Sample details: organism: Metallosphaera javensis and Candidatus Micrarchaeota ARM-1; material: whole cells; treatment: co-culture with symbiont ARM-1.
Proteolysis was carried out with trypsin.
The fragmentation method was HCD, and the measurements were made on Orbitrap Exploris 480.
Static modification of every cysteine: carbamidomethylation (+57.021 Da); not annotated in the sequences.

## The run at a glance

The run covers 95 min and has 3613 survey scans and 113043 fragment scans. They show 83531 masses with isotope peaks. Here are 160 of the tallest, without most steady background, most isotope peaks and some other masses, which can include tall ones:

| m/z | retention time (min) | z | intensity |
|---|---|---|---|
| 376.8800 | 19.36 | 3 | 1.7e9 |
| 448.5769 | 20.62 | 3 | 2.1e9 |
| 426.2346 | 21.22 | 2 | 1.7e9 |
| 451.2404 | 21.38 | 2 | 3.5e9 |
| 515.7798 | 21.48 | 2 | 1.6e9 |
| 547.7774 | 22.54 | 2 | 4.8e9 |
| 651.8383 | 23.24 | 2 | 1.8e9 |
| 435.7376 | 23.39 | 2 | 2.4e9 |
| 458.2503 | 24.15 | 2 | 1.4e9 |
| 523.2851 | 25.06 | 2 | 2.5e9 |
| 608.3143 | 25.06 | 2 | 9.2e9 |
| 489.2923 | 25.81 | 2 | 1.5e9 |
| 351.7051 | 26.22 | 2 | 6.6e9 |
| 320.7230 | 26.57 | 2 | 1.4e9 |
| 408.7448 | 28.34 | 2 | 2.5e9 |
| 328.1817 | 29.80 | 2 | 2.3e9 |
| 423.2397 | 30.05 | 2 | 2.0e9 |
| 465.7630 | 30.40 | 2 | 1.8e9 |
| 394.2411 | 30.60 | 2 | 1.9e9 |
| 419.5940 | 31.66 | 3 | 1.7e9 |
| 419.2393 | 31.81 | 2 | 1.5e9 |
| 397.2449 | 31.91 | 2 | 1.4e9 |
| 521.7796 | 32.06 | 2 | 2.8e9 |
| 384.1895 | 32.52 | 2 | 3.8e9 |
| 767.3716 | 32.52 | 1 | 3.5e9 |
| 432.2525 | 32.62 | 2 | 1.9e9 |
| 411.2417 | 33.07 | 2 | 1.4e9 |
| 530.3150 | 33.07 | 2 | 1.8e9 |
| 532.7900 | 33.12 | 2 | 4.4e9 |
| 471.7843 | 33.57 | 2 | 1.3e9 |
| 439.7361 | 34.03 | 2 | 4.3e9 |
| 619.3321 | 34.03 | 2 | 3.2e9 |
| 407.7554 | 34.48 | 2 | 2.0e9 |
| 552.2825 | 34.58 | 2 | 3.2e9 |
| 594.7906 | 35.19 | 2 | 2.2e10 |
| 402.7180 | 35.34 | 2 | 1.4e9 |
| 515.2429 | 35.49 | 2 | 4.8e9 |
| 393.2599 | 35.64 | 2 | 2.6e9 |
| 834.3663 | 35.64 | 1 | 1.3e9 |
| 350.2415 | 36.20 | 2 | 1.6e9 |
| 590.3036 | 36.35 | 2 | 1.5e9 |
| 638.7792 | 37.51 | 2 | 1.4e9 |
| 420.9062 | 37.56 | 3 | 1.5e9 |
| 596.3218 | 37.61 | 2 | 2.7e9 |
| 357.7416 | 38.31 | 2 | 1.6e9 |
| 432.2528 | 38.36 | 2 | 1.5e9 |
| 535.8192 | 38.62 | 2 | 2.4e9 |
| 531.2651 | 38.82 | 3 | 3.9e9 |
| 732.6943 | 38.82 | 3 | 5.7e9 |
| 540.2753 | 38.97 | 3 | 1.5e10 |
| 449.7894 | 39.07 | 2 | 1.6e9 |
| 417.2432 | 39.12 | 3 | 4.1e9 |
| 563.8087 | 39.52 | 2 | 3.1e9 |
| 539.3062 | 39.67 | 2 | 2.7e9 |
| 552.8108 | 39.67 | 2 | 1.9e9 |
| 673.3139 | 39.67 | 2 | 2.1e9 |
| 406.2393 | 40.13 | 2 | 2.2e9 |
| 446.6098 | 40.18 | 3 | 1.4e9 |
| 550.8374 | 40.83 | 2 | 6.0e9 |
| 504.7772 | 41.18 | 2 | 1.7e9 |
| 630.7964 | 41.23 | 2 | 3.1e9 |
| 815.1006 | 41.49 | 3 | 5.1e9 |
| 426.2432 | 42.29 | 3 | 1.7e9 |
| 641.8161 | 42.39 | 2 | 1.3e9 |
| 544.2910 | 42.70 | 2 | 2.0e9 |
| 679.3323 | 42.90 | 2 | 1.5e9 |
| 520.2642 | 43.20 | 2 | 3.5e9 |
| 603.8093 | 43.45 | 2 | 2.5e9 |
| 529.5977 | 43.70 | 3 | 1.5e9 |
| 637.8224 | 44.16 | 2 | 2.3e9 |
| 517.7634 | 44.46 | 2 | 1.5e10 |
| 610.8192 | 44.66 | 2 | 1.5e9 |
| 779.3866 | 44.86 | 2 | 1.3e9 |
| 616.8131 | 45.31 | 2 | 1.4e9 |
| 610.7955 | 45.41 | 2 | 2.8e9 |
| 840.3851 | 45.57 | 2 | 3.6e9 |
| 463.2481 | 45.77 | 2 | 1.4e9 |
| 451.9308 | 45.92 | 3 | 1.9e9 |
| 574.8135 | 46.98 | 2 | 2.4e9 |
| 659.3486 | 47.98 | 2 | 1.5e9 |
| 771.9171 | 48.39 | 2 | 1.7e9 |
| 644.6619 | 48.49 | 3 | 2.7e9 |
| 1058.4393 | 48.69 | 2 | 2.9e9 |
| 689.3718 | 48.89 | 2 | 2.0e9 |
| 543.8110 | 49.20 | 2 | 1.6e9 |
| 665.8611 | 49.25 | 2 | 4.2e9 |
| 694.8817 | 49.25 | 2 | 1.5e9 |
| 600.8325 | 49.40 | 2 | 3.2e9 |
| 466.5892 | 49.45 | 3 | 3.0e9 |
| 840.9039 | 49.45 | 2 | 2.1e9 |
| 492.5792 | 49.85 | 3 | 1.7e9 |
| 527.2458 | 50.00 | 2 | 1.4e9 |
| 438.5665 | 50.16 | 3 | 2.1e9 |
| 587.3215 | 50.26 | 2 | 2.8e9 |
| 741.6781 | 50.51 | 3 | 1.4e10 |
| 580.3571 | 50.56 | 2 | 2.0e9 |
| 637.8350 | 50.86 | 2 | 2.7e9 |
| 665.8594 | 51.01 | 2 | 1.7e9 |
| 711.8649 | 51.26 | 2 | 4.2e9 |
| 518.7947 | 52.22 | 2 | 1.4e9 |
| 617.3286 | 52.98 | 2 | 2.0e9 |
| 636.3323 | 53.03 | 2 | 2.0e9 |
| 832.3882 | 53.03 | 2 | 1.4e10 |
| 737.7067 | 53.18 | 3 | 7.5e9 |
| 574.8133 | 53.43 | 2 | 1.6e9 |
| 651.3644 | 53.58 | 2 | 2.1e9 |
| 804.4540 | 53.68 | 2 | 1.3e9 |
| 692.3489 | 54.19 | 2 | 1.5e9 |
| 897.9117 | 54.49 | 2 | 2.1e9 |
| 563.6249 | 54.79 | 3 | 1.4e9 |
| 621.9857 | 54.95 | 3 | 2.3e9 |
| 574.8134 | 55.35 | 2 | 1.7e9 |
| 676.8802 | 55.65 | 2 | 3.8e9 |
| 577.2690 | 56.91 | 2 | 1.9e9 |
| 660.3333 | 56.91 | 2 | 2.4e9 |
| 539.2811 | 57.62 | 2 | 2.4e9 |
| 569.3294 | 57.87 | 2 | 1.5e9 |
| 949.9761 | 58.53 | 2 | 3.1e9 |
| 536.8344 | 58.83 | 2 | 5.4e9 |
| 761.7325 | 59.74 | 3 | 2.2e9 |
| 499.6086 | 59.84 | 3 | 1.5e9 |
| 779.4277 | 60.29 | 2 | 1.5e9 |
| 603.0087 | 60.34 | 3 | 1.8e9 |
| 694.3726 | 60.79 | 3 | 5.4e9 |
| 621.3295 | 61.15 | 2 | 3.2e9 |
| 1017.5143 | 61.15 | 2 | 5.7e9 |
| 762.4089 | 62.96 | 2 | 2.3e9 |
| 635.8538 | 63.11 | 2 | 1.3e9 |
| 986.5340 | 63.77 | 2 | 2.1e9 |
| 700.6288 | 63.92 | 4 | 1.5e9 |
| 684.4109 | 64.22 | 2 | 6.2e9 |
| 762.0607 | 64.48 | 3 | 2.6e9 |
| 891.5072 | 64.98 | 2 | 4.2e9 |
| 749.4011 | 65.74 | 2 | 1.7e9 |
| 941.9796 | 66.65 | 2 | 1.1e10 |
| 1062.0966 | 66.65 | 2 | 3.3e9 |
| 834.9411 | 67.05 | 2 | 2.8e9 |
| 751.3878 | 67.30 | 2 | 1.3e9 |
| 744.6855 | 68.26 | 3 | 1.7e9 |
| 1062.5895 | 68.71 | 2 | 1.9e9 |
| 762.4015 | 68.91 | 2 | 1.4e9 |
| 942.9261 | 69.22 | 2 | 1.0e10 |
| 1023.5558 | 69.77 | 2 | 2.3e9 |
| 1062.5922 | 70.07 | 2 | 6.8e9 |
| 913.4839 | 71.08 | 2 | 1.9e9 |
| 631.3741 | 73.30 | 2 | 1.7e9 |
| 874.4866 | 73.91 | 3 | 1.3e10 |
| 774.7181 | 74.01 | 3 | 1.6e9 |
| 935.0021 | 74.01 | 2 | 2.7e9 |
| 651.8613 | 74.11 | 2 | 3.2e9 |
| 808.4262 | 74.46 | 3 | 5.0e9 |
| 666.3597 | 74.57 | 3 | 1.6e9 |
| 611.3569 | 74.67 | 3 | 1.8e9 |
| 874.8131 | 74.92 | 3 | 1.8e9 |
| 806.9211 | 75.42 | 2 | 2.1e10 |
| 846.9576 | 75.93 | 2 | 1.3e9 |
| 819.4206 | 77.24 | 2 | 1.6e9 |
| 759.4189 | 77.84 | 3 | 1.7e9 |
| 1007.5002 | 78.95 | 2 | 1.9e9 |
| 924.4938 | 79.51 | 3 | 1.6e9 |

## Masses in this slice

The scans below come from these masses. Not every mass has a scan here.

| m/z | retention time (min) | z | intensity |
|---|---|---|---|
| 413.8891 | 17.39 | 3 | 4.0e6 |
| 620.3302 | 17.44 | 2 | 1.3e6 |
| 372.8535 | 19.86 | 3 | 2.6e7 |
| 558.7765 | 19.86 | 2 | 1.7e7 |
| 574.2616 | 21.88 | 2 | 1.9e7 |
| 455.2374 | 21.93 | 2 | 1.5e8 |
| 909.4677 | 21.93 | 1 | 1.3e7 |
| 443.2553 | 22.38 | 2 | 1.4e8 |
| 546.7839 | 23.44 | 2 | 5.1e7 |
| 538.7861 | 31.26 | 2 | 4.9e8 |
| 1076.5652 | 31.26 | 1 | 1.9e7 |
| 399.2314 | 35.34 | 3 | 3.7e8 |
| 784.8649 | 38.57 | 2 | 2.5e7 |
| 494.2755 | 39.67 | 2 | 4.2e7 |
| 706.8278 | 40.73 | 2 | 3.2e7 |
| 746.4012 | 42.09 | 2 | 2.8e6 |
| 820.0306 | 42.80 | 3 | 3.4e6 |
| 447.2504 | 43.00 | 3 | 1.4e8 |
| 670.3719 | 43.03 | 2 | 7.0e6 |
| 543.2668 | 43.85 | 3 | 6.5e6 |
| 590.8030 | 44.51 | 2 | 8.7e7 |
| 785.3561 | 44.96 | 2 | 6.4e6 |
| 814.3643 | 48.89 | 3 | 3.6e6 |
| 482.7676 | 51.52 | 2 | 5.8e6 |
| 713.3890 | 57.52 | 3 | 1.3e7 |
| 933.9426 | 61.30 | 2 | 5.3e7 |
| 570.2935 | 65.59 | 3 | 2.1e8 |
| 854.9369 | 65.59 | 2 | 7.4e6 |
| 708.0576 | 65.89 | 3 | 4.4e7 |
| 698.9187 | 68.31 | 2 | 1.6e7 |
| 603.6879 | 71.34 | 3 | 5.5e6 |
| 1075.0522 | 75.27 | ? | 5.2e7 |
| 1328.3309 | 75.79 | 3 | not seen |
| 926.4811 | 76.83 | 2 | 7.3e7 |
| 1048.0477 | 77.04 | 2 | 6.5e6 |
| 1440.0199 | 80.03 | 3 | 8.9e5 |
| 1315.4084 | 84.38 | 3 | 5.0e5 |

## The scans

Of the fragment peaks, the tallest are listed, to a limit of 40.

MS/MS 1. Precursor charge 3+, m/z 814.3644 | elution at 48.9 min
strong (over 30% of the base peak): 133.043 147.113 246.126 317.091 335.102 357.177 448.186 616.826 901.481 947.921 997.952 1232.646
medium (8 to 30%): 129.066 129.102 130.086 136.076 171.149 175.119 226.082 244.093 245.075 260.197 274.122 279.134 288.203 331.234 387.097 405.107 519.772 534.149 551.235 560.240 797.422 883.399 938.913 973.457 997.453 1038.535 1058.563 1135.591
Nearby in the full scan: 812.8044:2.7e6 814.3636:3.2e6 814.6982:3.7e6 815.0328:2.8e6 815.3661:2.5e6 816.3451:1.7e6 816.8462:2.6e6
Explained peaks:
* 147.113 = y1 +K
* 260.197 = y2 +I
* 331.234 = y3 +A
* 901.481 = y8
* 1038.535 = y9 +H
* 519.772 = y9^2
* 1135.591 = y10 +P
* 1232.646 = y11 +P
* 616.826 = y11^2
* 883.399 = y15^2
* 947.921 = y16^2 +E
* 997.453 = y17^2 +V
* 335.102 = b3 +SSC
* 448.186 = b4 +L
* 129.102 = y1-H2O
* 130.086 = y1-NH3
* 938.913 = y16-H2O^2
* 317.091 = b3-H2O
* 245.075 = internal DE
* 246.126 = internal CL-CO
* 274.122 = internal CL
* 387.097 = internal ECD-H2O
* 405.107 = internal ECD
* 534.149 = internal ECDE
* 133.043 = immonium C(cam)
* 997.952 = y17^2+i
Assignment: SSCLVECDEEPPHPMNIDAIK
Assignment confidence: 0.99

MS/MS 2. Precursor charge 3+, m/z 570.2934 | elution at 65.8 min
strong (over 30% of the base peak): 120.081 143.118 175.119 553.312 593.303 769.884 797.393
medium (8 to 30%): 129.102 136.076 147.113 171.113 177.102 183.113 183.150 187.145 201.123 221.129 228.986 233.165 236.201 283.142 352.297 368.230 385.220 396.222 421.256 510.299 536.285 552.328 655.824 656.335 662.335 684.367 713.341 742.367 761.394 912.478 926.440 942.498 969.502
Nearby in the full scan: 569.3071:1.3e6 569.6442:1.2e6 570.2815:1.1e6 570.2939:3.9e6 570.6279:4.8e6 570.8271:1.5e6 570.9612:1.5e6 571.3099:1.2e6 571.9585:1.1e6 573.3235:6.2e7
Explained peaks:
* 175.119 = y1 +R
* 421.256 = y3 +VF
* 536.285 = y4 +D
* 593.303 = y5 +G
* 797.393 = y7 +GF
* 926.440 = y8 +E
* 655.824 = y11^2 +REV
* 713.341 = y12^2 +D
* 769.884 = y13^2 +L
* 171.113 = b2 +GI
* 684.367 = b6
* 912.478 = b8 +VE
* 969.502 = b9 +G
* 143.118 = a2
* 385.220 = internal LDR
* 120.081 = immonium F
Assignment: GILDREVEGFGDVFR
Assignment confidence: 0.99

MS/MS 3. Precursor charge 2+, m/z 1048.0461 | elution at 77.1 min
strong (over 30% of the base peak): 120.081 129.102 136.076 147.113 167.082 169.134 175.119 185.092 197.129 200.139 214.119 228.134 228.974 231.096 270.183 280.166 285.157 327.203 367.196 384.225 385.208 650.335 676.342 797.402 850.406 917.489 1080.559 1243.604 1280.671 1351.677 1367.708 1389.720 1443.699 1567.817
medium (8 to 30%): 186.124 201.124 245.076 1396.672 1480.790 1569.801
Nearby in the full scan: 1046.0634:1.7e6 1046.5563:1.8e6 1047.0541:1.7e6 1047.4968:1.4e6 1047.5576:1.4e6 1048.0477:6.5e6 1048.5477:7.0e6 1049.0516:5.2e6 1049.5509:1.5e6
Explained peaks:
* 147.113 = y1 +K
* 917.489 = y8
* 1080.559 = y9 +Y
* 1280.671 = y11 +TV
* 1367.708 = y12 +S
* 1480.790 = y13 +L
* 1567.817 = y14 +S
* 231.096 = b2 +TE
* 129.102 = y1-H2O
* 797.402 = b8-H2O
* 385.208 = internal PSIS
* 136.076 = immonium Y
Assignment: TEPSISLSTVYNALETLEK
Assignment confidence: 0.90

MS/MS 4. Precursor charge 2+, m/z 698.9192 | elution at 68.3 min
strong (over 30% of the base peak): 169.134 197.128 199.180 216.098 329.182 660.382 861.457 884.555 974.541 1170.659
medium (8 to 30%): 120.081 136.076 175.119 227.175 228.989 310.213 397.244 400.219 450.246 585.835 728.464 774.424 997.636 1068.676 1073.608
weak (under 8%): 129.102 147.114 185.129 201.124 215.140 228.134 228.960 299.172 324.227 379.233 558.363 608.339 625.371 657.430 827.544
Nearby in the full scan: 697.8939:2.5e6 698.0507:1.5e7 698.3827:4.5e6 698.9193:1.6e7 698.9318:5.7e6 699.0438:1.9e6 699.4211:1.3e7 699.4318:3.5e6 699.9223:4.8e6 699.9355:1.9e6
Explained peaks:
* 175.119 = y1 +R
* 450.246 = y3 +FQ
* 660.382 = y5 +PL
* 774.424 = y6 +N
* 861.457 = y7 +S
* 1073.608 = y9 +IV
* 1170.659 = y10 +P
* 585.835 = y10^2
* 227.175 = b2 +LL
* 324.227 = b3 +P
* 199.180 = a2
* 310.213 = internal PIV
* 397.244 = internal PIVS
* 608.339 = internal PIVSNP
* 120.081 = immonium F
Assignment: LLPIVSNPLFQR
Assignment confidence: 0.95
Also possible: LLPVISNPLFQR 0.05
Two adjacent residues could be the other way round.

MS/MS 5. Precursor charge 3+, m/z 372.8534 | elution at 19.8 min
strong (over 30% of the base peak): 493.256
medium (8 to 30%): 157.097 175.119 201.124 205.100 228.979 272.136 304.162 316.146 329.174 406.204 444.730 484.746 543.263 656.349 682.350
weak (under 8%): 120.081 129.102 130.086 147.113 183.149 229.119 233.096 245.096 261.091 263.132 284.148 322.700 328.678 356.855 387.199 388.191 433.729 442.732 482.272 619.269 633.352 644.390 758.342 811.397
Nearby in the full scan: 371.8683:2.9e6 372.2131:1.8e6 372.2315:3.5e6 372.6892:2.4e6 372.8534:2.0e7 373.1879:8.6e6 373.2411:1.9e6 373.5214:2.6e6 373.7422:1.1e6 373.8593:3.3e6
Explained peaks:
* 175.119 = y1 +R
* 406.204 = y4 +SGS
* 543.263 = y5 +H
* 272.136 = y5^2
* 656.349 = y6 +I
* 328.678 = y6^2
* 442.732 = y8^2 +EV
* 233.096 = b2 +TM
* 388.191 = y4-H2O
* 263.132 = y5-H2O^2
* 433.729 = y8-H2O^2
* 205.100 = a2
Assignment: TMEVIHSGSR
Assignment confidence: 0.99

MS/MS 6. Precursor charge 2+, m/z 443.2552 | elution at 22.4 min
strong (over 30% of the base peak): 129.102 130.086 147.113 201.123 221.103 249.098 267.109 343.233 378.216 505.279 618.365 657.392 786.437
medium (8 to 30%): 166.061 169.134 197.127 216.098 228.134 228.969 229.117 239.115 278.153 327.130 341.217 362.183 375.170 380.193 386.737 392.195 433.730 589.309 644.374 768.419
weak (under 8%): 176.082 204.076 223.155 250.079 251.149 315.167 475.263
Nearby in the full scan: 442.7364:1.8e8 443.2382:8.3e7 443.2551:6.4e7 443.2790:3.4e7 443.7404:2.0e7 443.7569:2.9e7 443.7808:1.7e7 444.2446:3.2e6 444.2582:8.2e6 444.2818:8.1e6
Explained peaks:
* 147.113 = y1 +K
* 343.233 = y3 +PV
* 657.392 = y6 +TNV
* 786.437 = y7 +E
* 229.117 = b2 +VE
* 129.102 = y1-H2O
* 130.086 = y1-NH3
* 768.419 = y7-H2O
* 201.123 = a2
* 315.167 = internal TNV
Assignment: VETNVPVK
Assignment confidence: 0.75
Likely also present: EHILNMK, charge 2, m/z 442.74; its peaks: b2 267.109, y2 278.153, b3 380.193, y3 392.195, y4 505.279, y5 618.365

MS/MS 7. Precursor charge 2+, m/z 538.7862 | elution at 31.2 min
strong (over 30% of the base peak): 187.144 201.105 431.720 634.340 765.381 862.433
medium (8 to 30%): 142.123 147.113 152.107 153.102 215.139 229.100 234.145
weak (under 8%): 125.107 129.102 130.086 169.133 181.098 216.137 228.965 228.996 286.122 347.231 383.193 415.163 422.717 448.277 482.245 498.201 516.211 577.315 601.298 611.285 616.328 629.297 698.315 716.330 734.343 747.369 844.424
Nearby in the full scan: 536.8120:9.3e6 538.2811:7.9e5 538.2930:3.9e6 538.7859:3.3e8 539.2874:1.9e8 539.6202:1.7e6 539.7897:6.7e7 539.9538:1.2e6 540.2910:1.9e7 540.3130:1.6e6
Explained peaks:
* 147.113 = y1 +K
* 234.145 = y2 +S
* 347.231 = y3 +L
* 448.277 = y4 +T
* 577.315 = y5 +E
* 634.340 = y6 +G
* 765.381 = y7 +M
* 383.193 = y7^2
* 862.433 = y8 +P
* 431.720 = y8^2
* 482.245 = y9^2 +T
* 215.139 = b2 +LT
* 629.297 = b6
* 129.102 = y1-H2O
* 130.086 = y1-NH3
* 216.137 = y2-H2O
* 616.328 = y6-H2O
* 747.369 = y7-H2O
* 844.424 = y8-H2O
* 422.717 = y8-H2O^2
* 611.285 = b6-H2O
* 187.144 = a2
* 601.298 = a6
* 201.105 = internal PM-CO
* 229.100 = internal PM
* 286.122 = internal PMG
* 415.163 = internal PMGE
* 516.211 = internal PMGET
Assignment: LTPMGETLSK
Assignment confidence: 0.99

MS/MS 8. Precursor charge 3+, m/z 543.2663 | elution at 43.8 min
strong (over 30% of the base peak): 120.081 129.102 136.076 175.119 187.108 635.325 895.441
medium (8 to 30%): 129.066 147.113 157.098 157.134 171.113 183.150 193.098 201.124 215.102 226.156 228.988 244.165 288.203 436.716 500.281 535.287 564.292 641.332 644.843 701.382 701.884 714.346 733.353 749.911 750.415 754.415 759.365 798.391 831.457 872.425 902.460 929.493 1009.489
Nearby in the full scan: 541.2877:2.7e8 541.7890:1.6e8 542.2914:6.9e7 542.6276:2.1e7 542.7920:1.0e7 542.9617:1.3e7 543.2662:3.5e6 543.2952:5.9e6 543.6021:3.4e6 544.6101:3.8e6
Explained peaks:
* 175.119 = y1 +R
* 564.292 = y4 +NQF
* 635.325 = y5 +A
* 798.391 = y6 +Y
* 895.441 = y7 +P
* 1009.489 = y8 +N
* 215.102 = b2 +DV
* 733.353 = b6
* 187.108 = a2
* 120.081 = immonium F
* 136.076 = immonium Y
Assignment: DVEFKNPYANQFR
Assignment confidence: 0.99

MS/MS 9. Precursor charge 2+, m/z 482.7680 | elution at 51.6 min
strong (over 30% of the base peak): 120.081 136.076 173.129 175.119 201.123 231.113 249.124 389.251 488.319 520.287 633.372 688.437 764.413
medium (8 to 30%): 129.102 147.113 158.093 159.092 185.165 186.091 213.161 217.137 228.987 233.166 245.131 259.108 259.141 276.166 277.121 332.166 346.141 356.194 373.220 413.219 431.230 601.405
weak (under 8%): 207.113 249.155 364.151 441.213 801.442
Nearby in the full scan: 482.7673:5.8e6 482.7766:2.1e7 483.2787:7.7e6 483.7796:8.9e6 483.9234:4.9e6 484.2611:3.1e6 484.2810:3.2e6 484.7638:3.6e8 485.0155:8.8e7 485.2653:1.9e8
Explained peaks:
* 175.119 = y1 +R
* 276.166 = y2 +T
* 373.220 = y3 +P
* 520.287 = y4 +F
* 633.372 = y5 +I
* 764.413 = y6 +M
* 201.123 = b2 +SL
* 332.166 = b3 +M
* 158.093 = y1-NH3
* 259.141 = y2-NH3
* 356.194 = y3-NH3
* 173.129 = a2
* 120.081 = immonium F
Assignment: SLMIFPTR
Assignment confidence: 0.99

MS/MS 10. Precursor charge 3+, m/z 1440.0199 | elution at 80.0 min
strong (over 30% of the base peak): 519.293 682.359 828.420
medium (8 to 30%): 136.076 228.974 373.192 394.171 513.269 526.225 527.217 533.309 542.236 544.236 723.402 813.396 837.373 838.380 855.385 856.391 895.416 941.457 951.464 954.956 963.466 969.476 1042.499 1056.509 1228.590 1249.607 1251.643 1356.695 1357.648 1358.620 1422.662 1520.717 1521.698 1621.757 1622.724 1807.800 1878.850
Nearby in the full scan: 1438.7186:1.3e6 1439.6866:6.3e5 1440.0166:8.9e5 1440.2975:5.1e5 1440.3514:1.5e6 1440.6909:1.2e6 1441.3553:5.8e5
Explained peaks:
* 519.293 = y5
* 682.359 = y6 +Y
* 813.396 = y7 +M
* 941.457 = y8 +Q
* 1042.499 = y9 +T
* 1228.590 = y10 +W
* 1357.648 = y11 +E
* 1520.717 = y12 +Y
* 1621.757 = y13 +T
* 1807.800 = y15 +GE
* 1878.850 = y16 +A
* 544.236 = b6
* 1056.509 = b11
* 963.466 = b19^2
* 895.416 = y15-H2O^2
* 526.225 = b6-H2O
* 527.217 = b6-NH3
* 1249.607 = b13-NH3
* 954.956 = b19-NH3^2
* 373.192 = internal QML
* 513.269 = internal PATDK
* 136.076 = immonium Y
Assignment: QGGSVDPATDKPIGTIEQMLESAIAGETYEWTQMYPGFAK at M+1
Assignment confidence: 0.90

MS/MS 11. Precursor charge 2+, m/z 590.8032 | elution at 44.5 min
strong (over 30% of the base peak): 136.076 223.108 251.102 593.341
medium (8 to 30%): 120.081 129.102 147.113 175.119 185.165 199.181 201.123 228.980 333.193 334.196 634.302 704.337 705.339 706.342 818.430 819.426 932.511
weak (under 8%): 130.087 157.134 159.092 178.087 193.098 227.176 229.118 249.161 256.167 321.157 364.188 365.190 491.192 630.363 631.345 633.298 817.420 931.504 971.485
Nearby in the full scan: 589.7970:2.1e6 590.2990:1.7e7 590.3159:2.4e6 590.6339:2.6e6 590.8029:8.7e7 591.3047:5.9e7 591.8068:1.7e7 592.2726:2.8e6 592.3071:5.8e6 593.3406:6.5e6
Explained peaks:
* 147.113 = y1 +K
* 333.193 = y2 +W
* 633.298 = y5 +GNE
* 704.337 = y6 +A
* 817.420 = y7 +L
* 251.102 = b2 +SY
* 364.188 = b3 +I
* 129.102 = y1-H2O
* 130.087 = y1-NH3
* 223.108 = a2
* 136.076 = immonium Y
* 159.092 = immonium W
Assignment: SYILAGNEWK
Assignment confidence: 0.99

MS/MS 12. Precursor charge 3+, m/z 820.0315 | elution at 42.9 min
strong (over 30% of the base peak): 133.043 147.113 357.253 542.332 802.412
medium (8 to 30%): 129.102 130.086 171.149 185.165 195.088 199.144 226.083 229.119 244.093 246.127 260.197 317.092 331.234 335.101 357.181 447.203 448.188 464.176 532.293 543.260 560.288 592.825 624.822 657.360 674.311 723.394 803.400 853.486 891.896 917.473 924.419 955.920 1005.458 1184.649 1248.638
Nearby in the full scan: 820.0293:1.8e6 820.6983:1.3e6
Explained peaks:
* 147.113 = y1 +K
* 260.197 = y2 +I
* 331.234 = y3 +A
* 917.473 = y8
* 1248.638 = y11 +PPH
* 624.822 = y11^2
* 955.920 = y16^2
* 1005.458 = y17^2 +V
* 335.101 = b3 +SSC
* 448.188 = b4 +L
* 129.102 = y1-H2O
* 130.086 = y1-NH3
* 802.412 = y7-H2O
* 803.400 = y7-NH3
* 1184.649 = y11-CH4SO
* 592.825 = y11-CH4SO^2
* 317.092 = b3-H2O
* 133.043 = immonium C(cam)
Assignment: SSCLVECDEEPPHPM[Oxidation]NIDAIK at M+1
Assignment confidence: 0.85

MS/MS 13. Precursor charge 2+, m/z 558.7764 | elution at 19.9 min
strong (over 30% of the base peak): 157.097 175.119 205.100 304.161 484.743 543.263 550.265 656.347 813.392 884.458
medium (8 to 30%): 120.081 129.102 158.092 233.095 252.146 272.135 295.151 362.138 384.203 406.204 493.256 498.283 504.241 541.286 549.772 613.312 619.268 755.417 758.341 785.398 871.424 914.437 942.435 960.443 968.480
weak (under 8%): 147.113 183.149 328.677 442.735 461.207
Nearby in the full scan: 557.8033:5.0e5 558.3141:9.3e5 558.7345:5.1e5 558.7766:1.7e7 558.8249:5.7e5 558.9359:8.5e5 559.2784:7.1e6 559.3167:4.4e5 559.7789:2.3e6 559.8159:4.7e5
Same neutral mass as scan 5, in a different charge state and at about the same time. Recurring here: that scan's b2, y1, y4, y5, y5^2, y6, y6^2 and y8^2.
Explained peaks:
* 175.119 = y1 +R
* 406.204 = y4 +SGS
* 543.263 = y5 +H
* 272.135 = y5^2
* 656.347 = y6 +I
* 328.677 = y6^2
* 755.417 = y7 +V
* 884.458 = y8 +E
* 442.735 = y8^2
* 233.095 = b2 +TM
* 362.138 = b3 +E
* 461.207 = b4 +V
* 942.435 = b9
* 158.092 = y1-NH3
* 205.100 = a2
* 914.437 = a9
* 549.772 = p-H2O^2
* 550.265 = p-NH3^2
Assignment: TMEVIHSGSR
Assignment confidence: 0.99

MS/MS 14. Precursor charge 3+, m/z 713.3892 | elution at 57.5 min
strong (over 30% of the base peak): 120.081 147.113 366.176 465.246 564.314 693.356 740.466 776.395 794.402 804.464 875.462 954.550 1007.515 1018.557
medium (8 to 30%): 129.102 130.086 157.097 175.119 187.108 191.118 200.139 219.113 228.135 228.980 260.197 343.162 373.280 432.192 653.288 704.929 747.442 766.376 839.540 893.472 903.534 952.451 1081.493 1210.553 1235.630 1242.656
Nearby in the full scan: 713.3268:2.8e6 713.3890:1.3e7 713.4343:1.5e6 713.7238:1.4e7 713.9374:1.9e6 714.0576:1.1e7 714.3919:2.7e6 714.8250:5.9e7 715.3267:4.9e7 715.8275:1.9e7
Explained peaks:
* 147.113 = y1 +K
* 260.197 = y2 +L
* 373.280 = y3 +I
* 747.442 = y7
* 804.464 = y8 +G
* 903.534 = y9 +V
* 1018.557 = y10 +D
* 366.176 = b3 +VEH
* 465.246 = b4 +V
* 564.314 = b5 +V
* 693.356 = b6 +E
* 794.402 = b7 +T
* 893.472 = b8 +V
* 1007.515 = b9 +N
* 1235.630 = b11 +LD
* 129.102 = y1-H2O
* 130.086 = y1-NH3
* 740.466 = y8-CH4SO
* 839.540 = y9-CH4SO
* 776.395 = b7-H2O
* 875.462 = b8-H2O
* 157.097 = internal VG
* 200.139 = internal NL-CO
* 228.135 = internal NL
* 343.162 = internal NLD
Assignment: VEHVVETVNLDVGGM[Oxidation]GIILK
Assignment confidence: 0.99

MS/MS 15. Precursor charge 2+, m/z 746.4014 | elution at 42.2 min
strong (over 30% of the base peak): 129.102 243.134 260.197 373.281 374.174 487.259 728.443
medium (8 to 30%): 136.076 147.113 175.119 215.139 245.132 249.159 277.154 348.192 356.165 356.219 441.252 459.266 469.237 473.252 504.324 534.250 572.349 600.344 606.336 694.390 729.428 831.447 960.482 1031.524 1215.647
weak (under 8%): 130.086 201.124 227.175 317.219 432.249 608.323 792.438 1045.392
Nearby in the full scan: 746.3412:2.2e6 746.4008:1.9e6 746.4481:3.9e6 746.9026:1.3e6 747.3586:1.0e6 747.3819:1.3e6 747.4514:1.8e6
Explained peaks:
* 175.119 = y1 +R
* 694.390 = y6
* 831.447 = y7 +H
* 960.482 = y8 +E
* 1031.524 = y9 +A
* 1215.647 = y11 +AL
* 608.323 = y11^2
* 277.154 = b2 +LY
* 348.192 = b3 +A
* 249.159 = a2
* 136.076 = immonium Y
Assignment: LYALAEHGLVSYR
Assignment confidence: 0.99

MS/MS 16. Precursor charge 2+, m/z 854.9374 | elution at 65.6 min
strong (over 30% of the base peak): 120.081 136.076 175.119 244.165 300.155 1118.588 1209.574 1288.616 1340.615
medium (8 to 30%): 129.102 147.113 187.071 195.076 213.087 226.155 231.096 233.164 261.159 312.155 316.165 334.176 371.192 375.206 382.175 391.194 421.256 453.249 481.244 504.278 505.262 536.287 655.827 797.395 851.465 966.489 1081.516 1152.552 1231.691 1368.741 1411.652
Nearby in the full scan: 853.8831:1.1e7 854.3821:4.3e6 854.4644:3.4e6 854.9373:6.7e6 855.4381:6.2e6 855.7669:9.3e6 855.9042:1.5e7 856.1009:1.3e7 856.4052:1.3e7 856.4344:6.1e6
Same neutral mass as scan 2, in a different charge state and at about the same time. Recurring here: that scan's y1, y3, y4, y7 and y11^2.
Explained peaks:
* 175.119 = y1 +R
* 421.256 = y3 +VF
* 536.287 = y4 +D
* 797.395 = y7 +GFG
* 655.827 = y11^2
* 1288.616 = b12
* 120.081 = immonium F
Assignment: GILDREVEGFGDVFR
Assignment confidence: 0.90
Likely also present: DALAMGADDAYLITDR, charge 2, m/z 855.90; its peaks: b2 187.071, b3 300.155, b4 371.192, y3 391.194, y4 504.278, y7 851.465, y8 966.489, y9 1081.516, y10 1152.552, y11 1209.574, y12 1340.615, y13 1411.652

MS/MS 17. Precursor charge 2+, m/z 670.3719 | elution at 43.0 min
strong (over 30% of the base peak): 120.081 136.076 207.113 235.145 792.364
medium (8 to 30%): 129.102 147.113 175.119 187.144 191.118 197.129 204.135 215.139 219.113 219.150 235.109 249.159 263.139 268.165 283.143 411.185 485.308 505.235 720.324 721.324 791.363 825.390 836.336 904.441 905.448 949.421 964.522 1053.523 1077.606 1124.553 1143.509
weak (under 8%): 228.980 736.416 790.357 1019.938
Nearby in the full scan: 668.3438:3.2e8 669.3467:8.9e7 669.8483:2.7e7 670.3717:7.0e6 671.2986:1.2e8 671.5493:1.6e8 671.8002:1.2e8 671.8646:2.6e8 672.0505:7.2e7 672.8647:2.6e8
Explained peaks:
* 147.113 = y1 +K
* 204.135 = y2 +G
* 485.308 = y5 +PLA
* 736.416 = y7 +NH
* 964.522 = y9 +DL
* 1077.606 = y10 +I
* 263.139 = b2 +VY
* 129.102 = y1-H2O
* 235.145 = a2
* 136.076 = immonium Y
Assignment: VYIDLNHPLAGK
Assignment confidence: 0.99

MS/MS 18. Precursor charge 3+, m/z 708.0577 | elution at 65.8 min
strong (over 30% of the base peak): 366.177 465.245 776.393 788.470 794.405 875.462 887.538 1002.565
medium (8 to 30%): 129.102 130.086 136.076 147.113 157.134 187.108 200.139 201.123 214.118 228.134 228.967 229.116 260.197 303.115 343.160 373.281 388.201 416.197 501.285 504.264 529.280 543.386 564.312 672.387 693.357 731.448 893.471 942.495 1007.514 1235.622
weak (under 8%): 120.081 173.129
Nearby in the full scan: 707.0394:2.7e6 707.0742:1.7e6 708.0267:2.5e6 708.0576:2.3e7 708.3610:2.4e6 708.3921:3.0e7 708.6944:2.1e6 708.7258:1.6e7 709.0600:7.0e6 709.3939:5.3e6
Relative to scan 14, this peptide measures about 15.99 Da lighter. Recurring here: that scan's b6, b7, b8, b9, b11, y1, y2 and y3. Shifted by that mass: that scan's y7 to 731.448, y8 to 788.470, y9 to 887.538, y10 to 1002.565.
Explained peaks:
* 147.113 = y1 +K
* 260.197 = y2 +L
* 373.281 = y3 +I
* 543.386 = y5 +GI
* 731.448 = y7 +GM
* 788.470 = y8 +G
* 887.538 = y9 +V
* 1002.565 = y10 +D
* 229.116 = b2 +VE
* 366.177 = b3 +H
* 465.245 = b4 +V
* 564.312 = b5 +V
* 693.357 = b6 +E
* 794.405 = b7 +T
* 893.471 = b8 +V
* 1007.514 = b9 +N
* 504.264 = b9^2
* 1235.622 = b11 +LD
* 129.102 = y1-H2O
* 130.086 = y1-NH3
* 776.393 = b7-H2O
* 201.123 = a2
* 200.139 = internal NL-CO
* 214.118 = internal VN
* 228.134 = internal NL
* 343.160 = internal NLD
Assignment: VEHVVETVNLDVGGMGIILK
Assignment confidence: 0.99

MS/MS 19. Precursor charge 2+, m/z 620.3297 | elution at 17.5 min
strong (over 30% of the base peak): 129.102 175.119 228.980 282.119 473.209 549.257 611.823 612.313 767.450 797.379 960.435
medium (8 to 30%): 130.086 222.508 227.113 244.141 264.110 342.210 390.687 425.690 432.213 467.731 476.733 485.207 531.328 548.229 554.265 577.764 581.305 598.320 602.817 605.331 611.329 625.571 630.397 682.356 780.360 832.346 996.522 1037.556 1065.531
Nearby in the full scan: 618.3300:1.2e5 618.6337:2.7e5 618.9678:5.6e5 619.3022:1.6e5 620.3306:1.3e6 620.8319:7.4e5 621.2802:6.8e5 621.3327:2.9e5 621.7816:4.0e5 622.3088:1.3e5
Explained peaks:
* 175.119 = y1 +R
* 531.328 = y5
* 630.397 = y6 +V
* 767.450 = y7 +H
* 996.522 = y9 +ND
* 244.141 = b2 +SR
* 473.209 = b4 +ND
* 390.687 = b7^2 +HVA
* 476.733 = b9^2 +TA
* 1065.531 = b10 +L
* 342.210 = y3-NH3
* 227.113 = b2-NH3
* 432.213 = b8-H2O^2
* 467.731 = b9-H2O^2
* 611.329 = p-H2O^2
* 611.823 = p-NH3^2
Assignment: SRNDHVATALR
Assignment confidence: 0.99

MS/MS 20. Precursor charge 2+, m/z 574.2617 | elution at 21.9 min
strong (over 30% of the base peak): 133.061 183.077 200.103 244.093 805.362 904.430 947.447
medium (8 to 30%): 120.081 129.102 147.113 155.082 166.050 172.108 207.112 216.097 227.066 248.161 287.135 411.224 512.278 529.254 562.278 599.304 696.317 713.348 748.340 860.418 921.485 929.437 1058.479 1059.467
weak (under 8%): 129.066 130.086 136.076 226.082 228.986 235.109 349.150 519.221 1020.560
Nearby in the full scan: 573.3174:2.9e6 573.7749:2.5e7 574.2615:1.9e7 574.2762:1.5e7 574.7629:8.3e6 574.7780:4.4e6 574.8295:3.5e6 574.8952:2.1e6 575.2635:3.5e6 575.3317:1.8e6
Explained peaks:
* 562.278 = y4
* 748.340 = y6 +GE
* 805.362 = y7 +G
* 904.430 = y8 +V
* 244.093 = b2 +DQ
* 226.082 = b2-H2O
* 227.066 = b2-NH3
* 216.097 = a2
Assignment: DQVGGECINR
Assignment confidence: 0.90

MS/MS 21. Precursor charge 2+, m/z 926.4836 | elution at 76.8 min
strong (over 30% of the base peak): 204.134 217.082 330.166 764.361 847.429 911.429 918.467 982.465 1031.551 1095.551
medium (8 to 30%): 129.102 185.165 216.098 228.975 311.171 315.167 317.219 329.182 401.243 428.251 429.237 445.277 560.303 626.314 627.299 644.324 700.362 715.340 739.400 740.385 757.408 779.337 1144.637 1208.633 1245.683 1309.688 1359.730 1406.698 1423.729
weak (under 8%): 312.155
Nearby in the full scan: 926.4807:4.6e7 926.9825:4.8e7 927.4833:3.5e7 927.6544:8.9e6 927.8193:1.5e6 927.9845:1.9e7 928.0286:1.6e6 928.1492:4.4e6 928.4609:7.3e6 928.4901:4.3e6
Explained peaks:
* 204.134 = y2 +GK
* 317.219 = y3 +I
* 445.277 = y4 +Q
* 560.303 = y5 +D
* 217.082 = b2 +TD
* 330.166 = b3 +L
* 1406.698 = b13
* 129.102 = y1-H2O
* 428.251 = y4-NH3
* 312.155 = b3-H2O
Assignment: TDLIN[Deamidated]TLIAFGMDQIGK at M+1
Assignment confidence: 0.80

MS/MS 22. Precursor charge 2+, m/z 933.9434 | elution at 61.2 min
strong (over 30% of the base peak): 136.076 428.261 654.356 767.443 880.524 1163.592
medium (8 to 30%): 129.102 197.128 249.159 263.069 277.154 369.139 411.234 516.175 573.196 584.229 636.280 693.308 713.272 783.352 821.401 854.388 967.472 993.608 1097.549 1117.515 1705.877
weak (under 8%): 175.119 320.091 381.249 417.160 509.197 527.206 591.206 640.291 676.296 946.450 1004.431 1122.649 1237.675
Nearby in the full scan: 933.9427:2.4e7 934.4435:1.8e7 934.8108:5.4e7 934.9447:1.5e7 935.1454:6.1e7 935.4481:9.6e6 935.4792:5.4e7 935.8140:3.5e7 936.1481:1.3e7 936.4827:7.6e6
Explained peaks: no ion series assigned
Assignment: none found

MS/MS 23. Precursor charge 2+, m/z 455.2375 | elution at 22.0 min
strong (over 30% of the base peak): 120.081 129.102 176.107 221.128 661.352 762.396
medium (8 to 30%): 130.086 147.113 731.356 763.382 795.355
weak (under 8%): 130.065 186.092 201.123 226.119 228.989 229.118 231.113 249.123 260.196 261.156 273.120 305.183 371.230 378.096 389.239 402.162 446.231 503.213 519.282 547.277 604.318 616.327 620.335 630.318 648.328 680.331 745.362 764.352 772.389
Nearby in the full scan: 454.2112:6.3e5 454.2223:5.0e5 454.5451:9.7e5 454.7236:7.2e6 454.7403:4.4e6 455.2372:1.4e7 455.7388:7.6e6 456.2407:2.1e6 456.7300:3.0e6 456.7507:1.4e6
Explained peaks:
* 147.113 = y1 +K
* 260.196 = y2 +L
* 389.239 = y3 +E
* 661.352 = y6 +GSQ
* 762.396 = y7 +T
* 249.123 = b2 +FT
* 129.102 = y1-H2O
* 130.086 = y1-NH3
* 371.230 = y3-H2O
* 231.113 = b2-H2O
* 221.128 = a2
* 446.231 = p-H2O^2
* 273.120 = internal GSQ
* 402.162 = internal GSQE
* 120.081 = immonium F
Assignment: FTGSQELK
Assignment confidence: 0.99

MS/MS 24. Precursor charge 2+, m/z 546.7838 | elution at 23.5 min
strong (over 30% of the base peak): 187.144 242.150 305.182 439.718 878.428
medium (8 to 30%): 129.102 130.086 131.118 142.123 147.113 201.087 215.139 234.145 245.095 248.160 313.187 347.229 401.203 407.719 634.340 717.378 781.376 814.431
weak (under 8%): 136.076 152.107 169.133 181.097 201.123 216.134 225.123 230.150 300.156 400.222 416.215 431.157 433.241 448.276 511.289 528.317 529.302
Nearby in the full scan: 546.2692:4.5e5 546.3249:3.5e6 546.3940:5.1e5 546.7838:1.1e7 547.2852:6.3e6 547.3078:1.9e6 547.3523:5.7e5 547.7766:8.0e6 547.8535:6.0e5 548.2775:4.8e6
Relative to scan 7, this peptide measures about 16.00 Da heavier. Shared peaks include that scan's b2, y1, y2, y3, y4 and y6. Shifted by that mass, divided by the ion's charge: scan 7's y7 to 781.376, y8 to 878.428, y8^2 to 439.718.
Explained peaks:
* 147.113 = y1 +K
* 234.145 = y2 +S
* 347.229 = y3 +L
* 448.276 = y4 +T
* 634.340 = y6 +GE
* 781.376 = y7 +M[Oxidation]
* 878.428 = y8 +P
* 439.718 = y8^2
* 215.139 = b2 +LT
* 129.102 = y1-H2O
* 130.086 = y1-NH3
* 216.134 = y2-H2O
* 717.378 = y7-CH4SO
* 814.431 = y8-CH4SO
* 407.719 = y8-CH4SO^2
* 187.144 = a2
* 201.123 = internal LS
* 245.095 = internal PM[Oxidation]
* 401.203 = internal GETL
* 431.157 = internal PM[Oxidation]GE
Assignment: LTPM[Oxidation]GETLSK
Assignment confidence: 0.99

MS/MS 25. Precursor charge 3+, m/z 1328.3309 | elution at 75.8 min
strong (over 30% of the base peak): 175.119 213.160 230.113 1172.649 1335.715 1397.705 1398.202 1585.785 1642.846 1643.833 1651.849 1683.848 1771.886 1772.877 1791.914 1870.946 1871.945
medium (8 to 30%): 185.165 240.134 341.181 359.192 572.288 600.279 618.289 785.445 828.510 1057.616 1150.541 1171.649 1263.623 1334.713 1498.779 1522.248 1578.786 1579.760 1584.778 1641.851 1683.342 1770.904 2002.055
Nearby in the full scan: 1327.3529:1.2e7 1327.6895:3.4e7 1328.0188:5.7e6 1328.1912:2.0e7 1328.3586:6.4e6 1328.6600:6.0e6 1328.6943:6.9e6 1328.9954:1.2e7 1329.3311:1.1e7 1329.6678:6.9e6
Explained peaks:
* 175.119 = y1 +R
* 1791.914 = y16
* 2002.055 = y18 +PI
* 1397.705 = y25^2
* 1683.342 = y30^2
* 359.192 = b4
* 618.289 = b6 +QM
* 1683.848 = b31^2
* 240.134 = b3-H2O
* 341.181 = b4-H2O
* 600.279 = b6-H2O
* 1398.202 = y25^2+i
Assignment: GSITQMPILTM[Oxidation]PNDDITHPIPDLTGYITEGQITLDR
Assignment confidence: 0.60

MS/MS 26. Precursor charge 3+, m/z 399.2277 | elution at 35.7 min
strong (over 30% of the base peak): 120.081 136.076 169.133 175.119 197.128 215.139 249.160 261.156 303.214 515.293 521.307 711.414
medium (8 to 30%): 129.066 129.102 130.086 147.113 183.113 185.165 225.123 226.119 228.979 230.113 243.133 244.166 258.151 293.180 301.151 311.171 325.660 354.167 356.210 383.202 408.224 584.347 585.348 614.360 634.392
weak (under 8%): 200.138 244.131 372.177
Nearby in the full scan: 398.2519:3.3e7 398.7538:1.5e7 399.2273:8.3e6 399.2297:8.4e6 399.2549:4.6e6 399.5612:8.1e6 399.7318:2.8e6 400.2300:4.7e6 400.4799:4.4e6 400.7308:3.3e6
Explained peaks:
* 175.119 = y1 +R
* 303.214 = y2 +K
* 515.293 = y4 +PD
* 258.151 = y4^2
* 614.360 = y5 +V
* 711.414 = y6 +P
* 356.210 = y6^2
* 243.133 = b2 +EI
* 372.177 = b3 +E
* 225.123 = b2-H2O
* 354.167 = b3-H2O
* 215.139 = a2
Assignment: EIEIPVPDKR
Assignment confidence: 0.99

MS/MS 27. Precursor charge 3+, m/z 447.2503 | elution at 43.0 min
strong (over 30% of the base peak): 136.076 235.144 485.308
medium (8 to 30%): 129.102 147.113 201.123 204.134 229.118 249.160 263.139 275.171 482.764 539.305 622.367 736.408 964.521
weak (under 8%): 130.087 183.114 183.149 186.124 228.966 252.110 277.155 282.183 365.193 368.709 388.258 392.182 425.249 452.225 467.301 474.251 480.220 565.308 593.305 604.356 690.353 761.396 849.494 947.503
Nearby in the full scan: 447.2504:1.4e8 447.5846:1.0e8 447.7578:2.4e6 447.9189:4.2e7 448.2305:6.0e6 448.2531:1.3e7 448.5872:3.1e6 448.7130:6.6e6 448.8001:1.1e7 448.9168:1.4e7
The same neutral mass as scan 17, at another charge and at about the same time. The peaks in common include that scan's b2, y1, y2, y5, y7 and y9.
Explained peaks:
* 147.113 = y1 +K
* 204.134 = y2 +G
* 275.171 = y3 +A
* 388.258 = y4 +L
* 485.308 = y5 +P
* 622.367 = y6 +H
* 736.408 = y7 +N
* 368.709 = y7^2
* 849.494 = y8 +L
* 425.249 = y8^2
* 964.521 = y9 +D
* 482.764 = y9^2
* 539.305 = y10^2 +I
* 263.139 = b2 +VY
* 129.102 = y1-H2O
* 130.087 = y1-NH3
* 186.124 = y2-H2O
* 947.503 = y9-NH3
* 474.251 = y9-NH3^2
* 235.144 = a2
* 201.123 = internal ID-CO
* 229.118 = internal ID
* 249.160 = internal YI-CO
* 252.110 = internal NH
* 277.155 = internal YI
* 282.183 = internal PLA
* 365.193 = internal LNH
* 392.182 = internal YID
* 480.220 = internal DLNH
* 136.076 = immonium Y
Assignment: VYIDLNHPLAGK
Assignment confidence: 0.99

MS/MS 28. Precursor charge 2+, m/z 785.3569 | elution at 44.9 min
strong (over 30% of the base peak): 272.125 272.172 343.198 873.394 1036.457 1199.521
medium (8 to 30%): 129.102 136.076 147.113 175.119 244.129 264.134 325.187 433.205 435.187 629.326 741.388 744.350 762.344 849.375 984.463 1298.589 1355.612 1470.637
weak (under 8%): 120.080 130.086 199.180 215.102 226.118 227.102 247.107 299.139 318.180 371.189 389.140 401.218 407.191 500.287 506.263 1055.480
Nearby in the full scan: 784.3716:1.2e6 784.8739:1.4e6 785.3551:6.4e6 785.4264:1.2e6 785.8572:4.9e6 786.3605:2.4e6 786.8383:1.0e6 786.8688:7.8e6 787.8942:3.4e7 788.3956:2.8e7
Explained peaks:
* 175.119 = y1 +R
* 272.172 = y2 +P
* 401.218 = y3 +E
* 500.287 = y4 +V
* 629.326 = y5 +E
* 744.350 = y6 +D
* 873.394 = y7 +E
* 1036.457 = y8 +Y
* 1199.521 = y9 +Y
* 1298.589 = y10 +V
* 1355.612 = y11 +G
* 1470.637 = y12 +N[Deamidated]
* 215.102 = b2 +VN[Deamidated]
* 272.125 = b3 +G
* 371.189 = b4 +V
* 244.129 = a3
* 343.198 = a4
* 227.102 = internal EP
* 435.187 = internal N[Deamidated]GVY
* 136.076 = immonium Y
Assignment: VN[Deamidated]GVYYEDEVEPR
Assignment confidence: 0.99

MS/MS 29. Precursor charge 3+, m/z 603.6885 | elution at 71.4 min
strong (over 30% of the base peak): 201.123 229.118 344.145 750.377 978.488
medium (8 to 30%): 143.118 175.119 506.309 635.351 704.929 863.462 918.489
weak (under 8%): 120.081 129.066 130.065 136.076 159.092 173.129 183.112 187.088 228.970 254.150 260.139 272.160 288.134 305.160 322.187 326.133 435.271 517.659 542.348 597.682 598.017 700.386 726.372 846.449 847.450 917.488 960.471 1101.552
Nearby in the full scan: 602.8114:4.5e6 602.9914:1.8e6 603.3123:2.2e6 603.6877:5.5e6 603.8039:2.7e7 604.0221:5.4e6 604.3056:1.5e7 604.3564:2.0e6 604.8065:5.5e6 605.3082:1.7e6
Explained peaks:
* 175.119 = y1 +R
* 517.659 = y13^3
* 597.682 = p-H2O^3
* 598.017 = p-NH3^3
Assignment: [Acetyl]-SEKPIDLVVKLLQER
Assignment confidence: 0.60

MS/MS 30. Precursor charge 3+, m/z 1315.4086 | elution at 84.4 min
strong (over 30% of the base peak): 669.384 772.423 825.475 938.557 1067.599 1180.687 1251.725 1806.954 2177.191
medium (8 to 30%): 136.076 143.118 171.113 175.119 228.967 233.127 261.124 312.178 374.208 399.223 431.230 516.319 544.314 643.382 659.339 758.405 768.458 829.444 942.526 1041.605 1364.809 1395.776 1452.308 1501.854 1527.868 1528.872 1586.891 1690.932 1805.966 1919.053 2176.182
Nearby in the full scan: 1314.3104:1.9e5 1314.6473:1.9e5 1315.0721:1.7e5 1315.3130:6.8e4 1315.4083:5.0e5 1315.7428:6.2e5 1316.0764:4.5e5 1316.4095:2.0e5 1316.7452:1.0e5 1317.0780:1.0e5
Explained peaks:
* 175.119 = y1 +R
* 312.178 = y2 +H
* 669.384 = y5 +PFL
* 768.458 = y6 +V
* 825.475 = y7 +G
* 938.557 = y8 +L
* 171.113 = b2 +GL
* 399.223 = b4 +LD
* 659.339 = b6 +PY
* 772.423 = b7 +L
* 829.444 = b8 +G
* 942.526 = b9 +I
* 143.118 = a2
* 233.127 = internal PY-CO
* 261.124 = internal PY
* 374.208 = internal PYL
* 431.230 = internal PYLG
* 544.314 = internal PYLGI
* 136.076 = immonium Y
Assignment: GLLDPYLGIIVGTVGSLVGSLIDYYIALKLGVPFLHR at M+2
Assignment confidence: 0.90

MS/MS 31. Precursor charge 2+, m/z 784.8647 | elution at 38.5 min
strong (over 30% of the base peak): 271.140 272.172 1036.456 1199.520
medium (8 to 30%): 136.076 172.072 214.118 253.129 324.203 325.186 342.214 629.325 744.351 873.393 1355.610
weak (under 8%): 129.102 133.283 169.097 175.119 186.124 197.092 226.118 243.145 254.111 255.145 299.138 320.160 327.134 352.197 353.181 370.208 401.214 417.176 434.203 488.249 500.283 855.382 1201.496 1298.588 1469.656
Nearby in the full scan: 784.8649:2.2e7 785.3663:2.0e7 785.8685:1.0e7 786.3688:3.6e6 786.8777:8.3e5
Compared with scan 28, the neutral mass is about 0.98 Da lighter. Shared peaks include that scan's y4, y5, y6, y7, y8, y9, y10 and y11. Moved by the same mass: scan 28's b2 to 214.118, b3 to 271.140, b4 to 370.208, y12 to 1469.656.
Explained peaks:
* 175.119 = y1 +R
* 272.172 = y2 +P
* 401.214 = y3 +E
* 500.283 = y4 +V
* 629.325 = y5 +E
* 744.351 = y6 +D
* 873.393 = y7 +E
* 1036.456 = y8 +Y
* 1199.520 = y9 +Y
* 1298.588 = y10 +V
* 1355.610 = y11 +G
* 1469.656 = y12 +N
* 214.118 = b2 +VN
* 271.140 = b3 +G
* 370.208 = b4 +V
* 255.145 = y2-NH3
* 855.382 = y7-H2O
* 197.092 = b2-NH3
* 253.129 = b3-H2O
* 254.111 = b3-NH3
* 352.197 = b4-H2O
* 353.181 = b4-NH3
* 186.124 = a2
* 243.145 = a3
* 342.214 = a4
* 172.072 = internal NG
* 299.138 = internal YY-CO
* 320.160 = internal GVY
* 327.134 = internal YY
* 434.203 = internal NGVY
* 136.076 = immonium Y
Assignment: VNGVYYEDEVEPR
Assignment confidence: 0.99

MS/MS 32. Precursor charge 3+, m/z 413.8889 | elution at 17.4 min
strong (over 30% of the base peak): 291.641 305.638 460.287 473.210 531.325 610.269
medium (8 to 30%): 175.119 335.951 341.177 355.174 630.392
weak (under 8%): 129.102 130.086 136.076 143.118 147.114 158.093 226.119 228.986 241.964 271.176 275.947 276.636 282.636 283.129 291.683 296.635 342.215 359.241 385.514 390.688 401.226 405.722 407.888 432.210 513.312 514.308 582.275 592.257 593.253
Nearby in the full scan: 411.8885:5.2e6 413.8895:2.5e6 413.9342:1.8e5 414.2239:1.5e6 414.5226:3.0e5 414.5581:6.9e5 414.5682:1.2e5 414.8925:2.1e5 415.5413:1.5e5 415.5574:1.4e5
Same neutral mass as scan 19, in a different charge state and at about the same time. Recurring here: scan 19's b4, b7^2, y1, y5 and y6.
Explained peaks:
* 175.119 = y1 +R
* 359.241 = y3 +AL
* 460.287 = y4 +T
* 531.325 = y5 +A
* 630.392 = y6 +V
* 473.210 = b4
* 610.269 = b5 +H
* 305.638 = b5^2
* 355.174 = b6^2 +V
* 390.688 = b7^2 +A
* 158.093 = y1-NH3
* 271.176 = y2-NH3
* 342.215 = y3-NH3
* 513.312 = y5-H2O
* 592.257 = b5-H2O
* 296.635 = b5-H2O^2
* 432.210 = b8-H2O^2
* 582.275 = a5
* 407.888 = p-H2O^3
Assignment: SRNDHVATALR
Assignment confidence: 0.99

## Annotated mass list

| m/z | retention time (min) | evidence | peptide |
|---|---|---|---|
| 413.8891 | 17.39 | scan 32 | SRNDHVATALR |
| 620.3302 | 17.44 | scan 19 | SRNDHVATALR |
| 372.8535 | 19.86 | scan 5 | TMEVIHSGSR |
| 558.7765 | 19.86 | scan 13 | TMEVIHSGSR |
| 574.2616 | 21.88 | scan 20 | DQVGGECINR |
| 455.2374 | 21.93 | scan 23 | FTGSQELK |
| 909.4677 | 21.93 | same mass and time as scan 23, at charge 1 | FTGSQELK |
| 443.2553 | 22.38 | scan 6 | VETNVPVK (uncertain) |
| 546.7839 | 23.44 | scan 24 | LTPM[Oxidation]GETLSK |
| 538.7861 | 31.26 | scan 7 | LTPMGETLSK |
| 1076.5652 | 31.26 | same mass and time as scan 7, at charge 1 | LTPMGETLSK |
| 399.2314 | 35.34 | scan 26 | EIEIPVPDKR |
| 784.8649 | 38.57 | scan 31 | VNGVYYEDEVEPR |
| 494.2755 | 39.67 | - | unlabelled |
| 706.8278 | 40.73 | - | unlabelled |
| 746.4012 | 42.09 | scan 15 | LYALAEHGLVSYR |
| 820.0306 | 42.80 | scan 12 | SSCLVECDEEPPHPM[Oxidation]NIDAIK at M+1 |
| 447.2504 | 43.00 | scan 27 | VYIDLNHPLAGK |
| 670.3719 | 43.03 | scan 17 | VYIDLNHPLAGK |
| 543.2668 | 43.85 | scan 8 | DVEFKNPYANQFR |
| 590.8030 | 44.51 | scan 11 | SYILAGNEWK |
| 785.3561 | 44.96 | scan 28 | VN[Deamidated]GVYYEDEVEPR |
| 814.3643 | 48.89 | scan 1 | SSCLVECDEEPPHPMNIDAIK |
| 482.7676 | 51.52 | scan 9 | SLMIFPTR |
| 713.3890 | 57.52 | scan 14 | VEHVVETVNLDVGGM[Oxidation]GIILK |
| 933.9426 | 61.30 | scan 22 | unlabelled |
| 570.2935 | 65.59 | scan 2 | GILDREVEGFGDVFR |
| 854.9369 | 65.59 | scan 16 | GILDREVEGFGDVFR |
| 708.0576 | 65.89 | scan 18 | VEHVVETVNLDVGGMGIILK |
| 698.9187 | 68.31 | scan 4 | LLPIVSNPLFQR |
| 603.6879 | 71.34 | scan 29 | [Acetyl]-SEKPIDLVVKLLQER (uncertain) |
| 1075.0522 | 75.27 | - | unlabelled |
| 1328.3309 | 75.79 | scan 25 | GSITQMPILTM[Oxidation]PNDDITHPIPDLTGYITEGQITLDR (uncertain) |
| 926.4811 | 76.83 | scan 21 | TDLIN[Deamidated]TLIAFGMDQIGK at M+1 (uncertain) |
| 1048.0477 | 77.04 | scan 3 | TEPSISLSTVYNALETLEK |
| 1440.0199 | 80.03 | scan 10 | QGGSVDPATDKPIGTIEQMLESAIAGETYEWTQMYPGFAK at M+1 |
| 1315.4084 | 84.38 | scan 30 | GLLDPYLGIIVGTVGSLVGSLIDYYIALKLGVPFLHR at M+2 |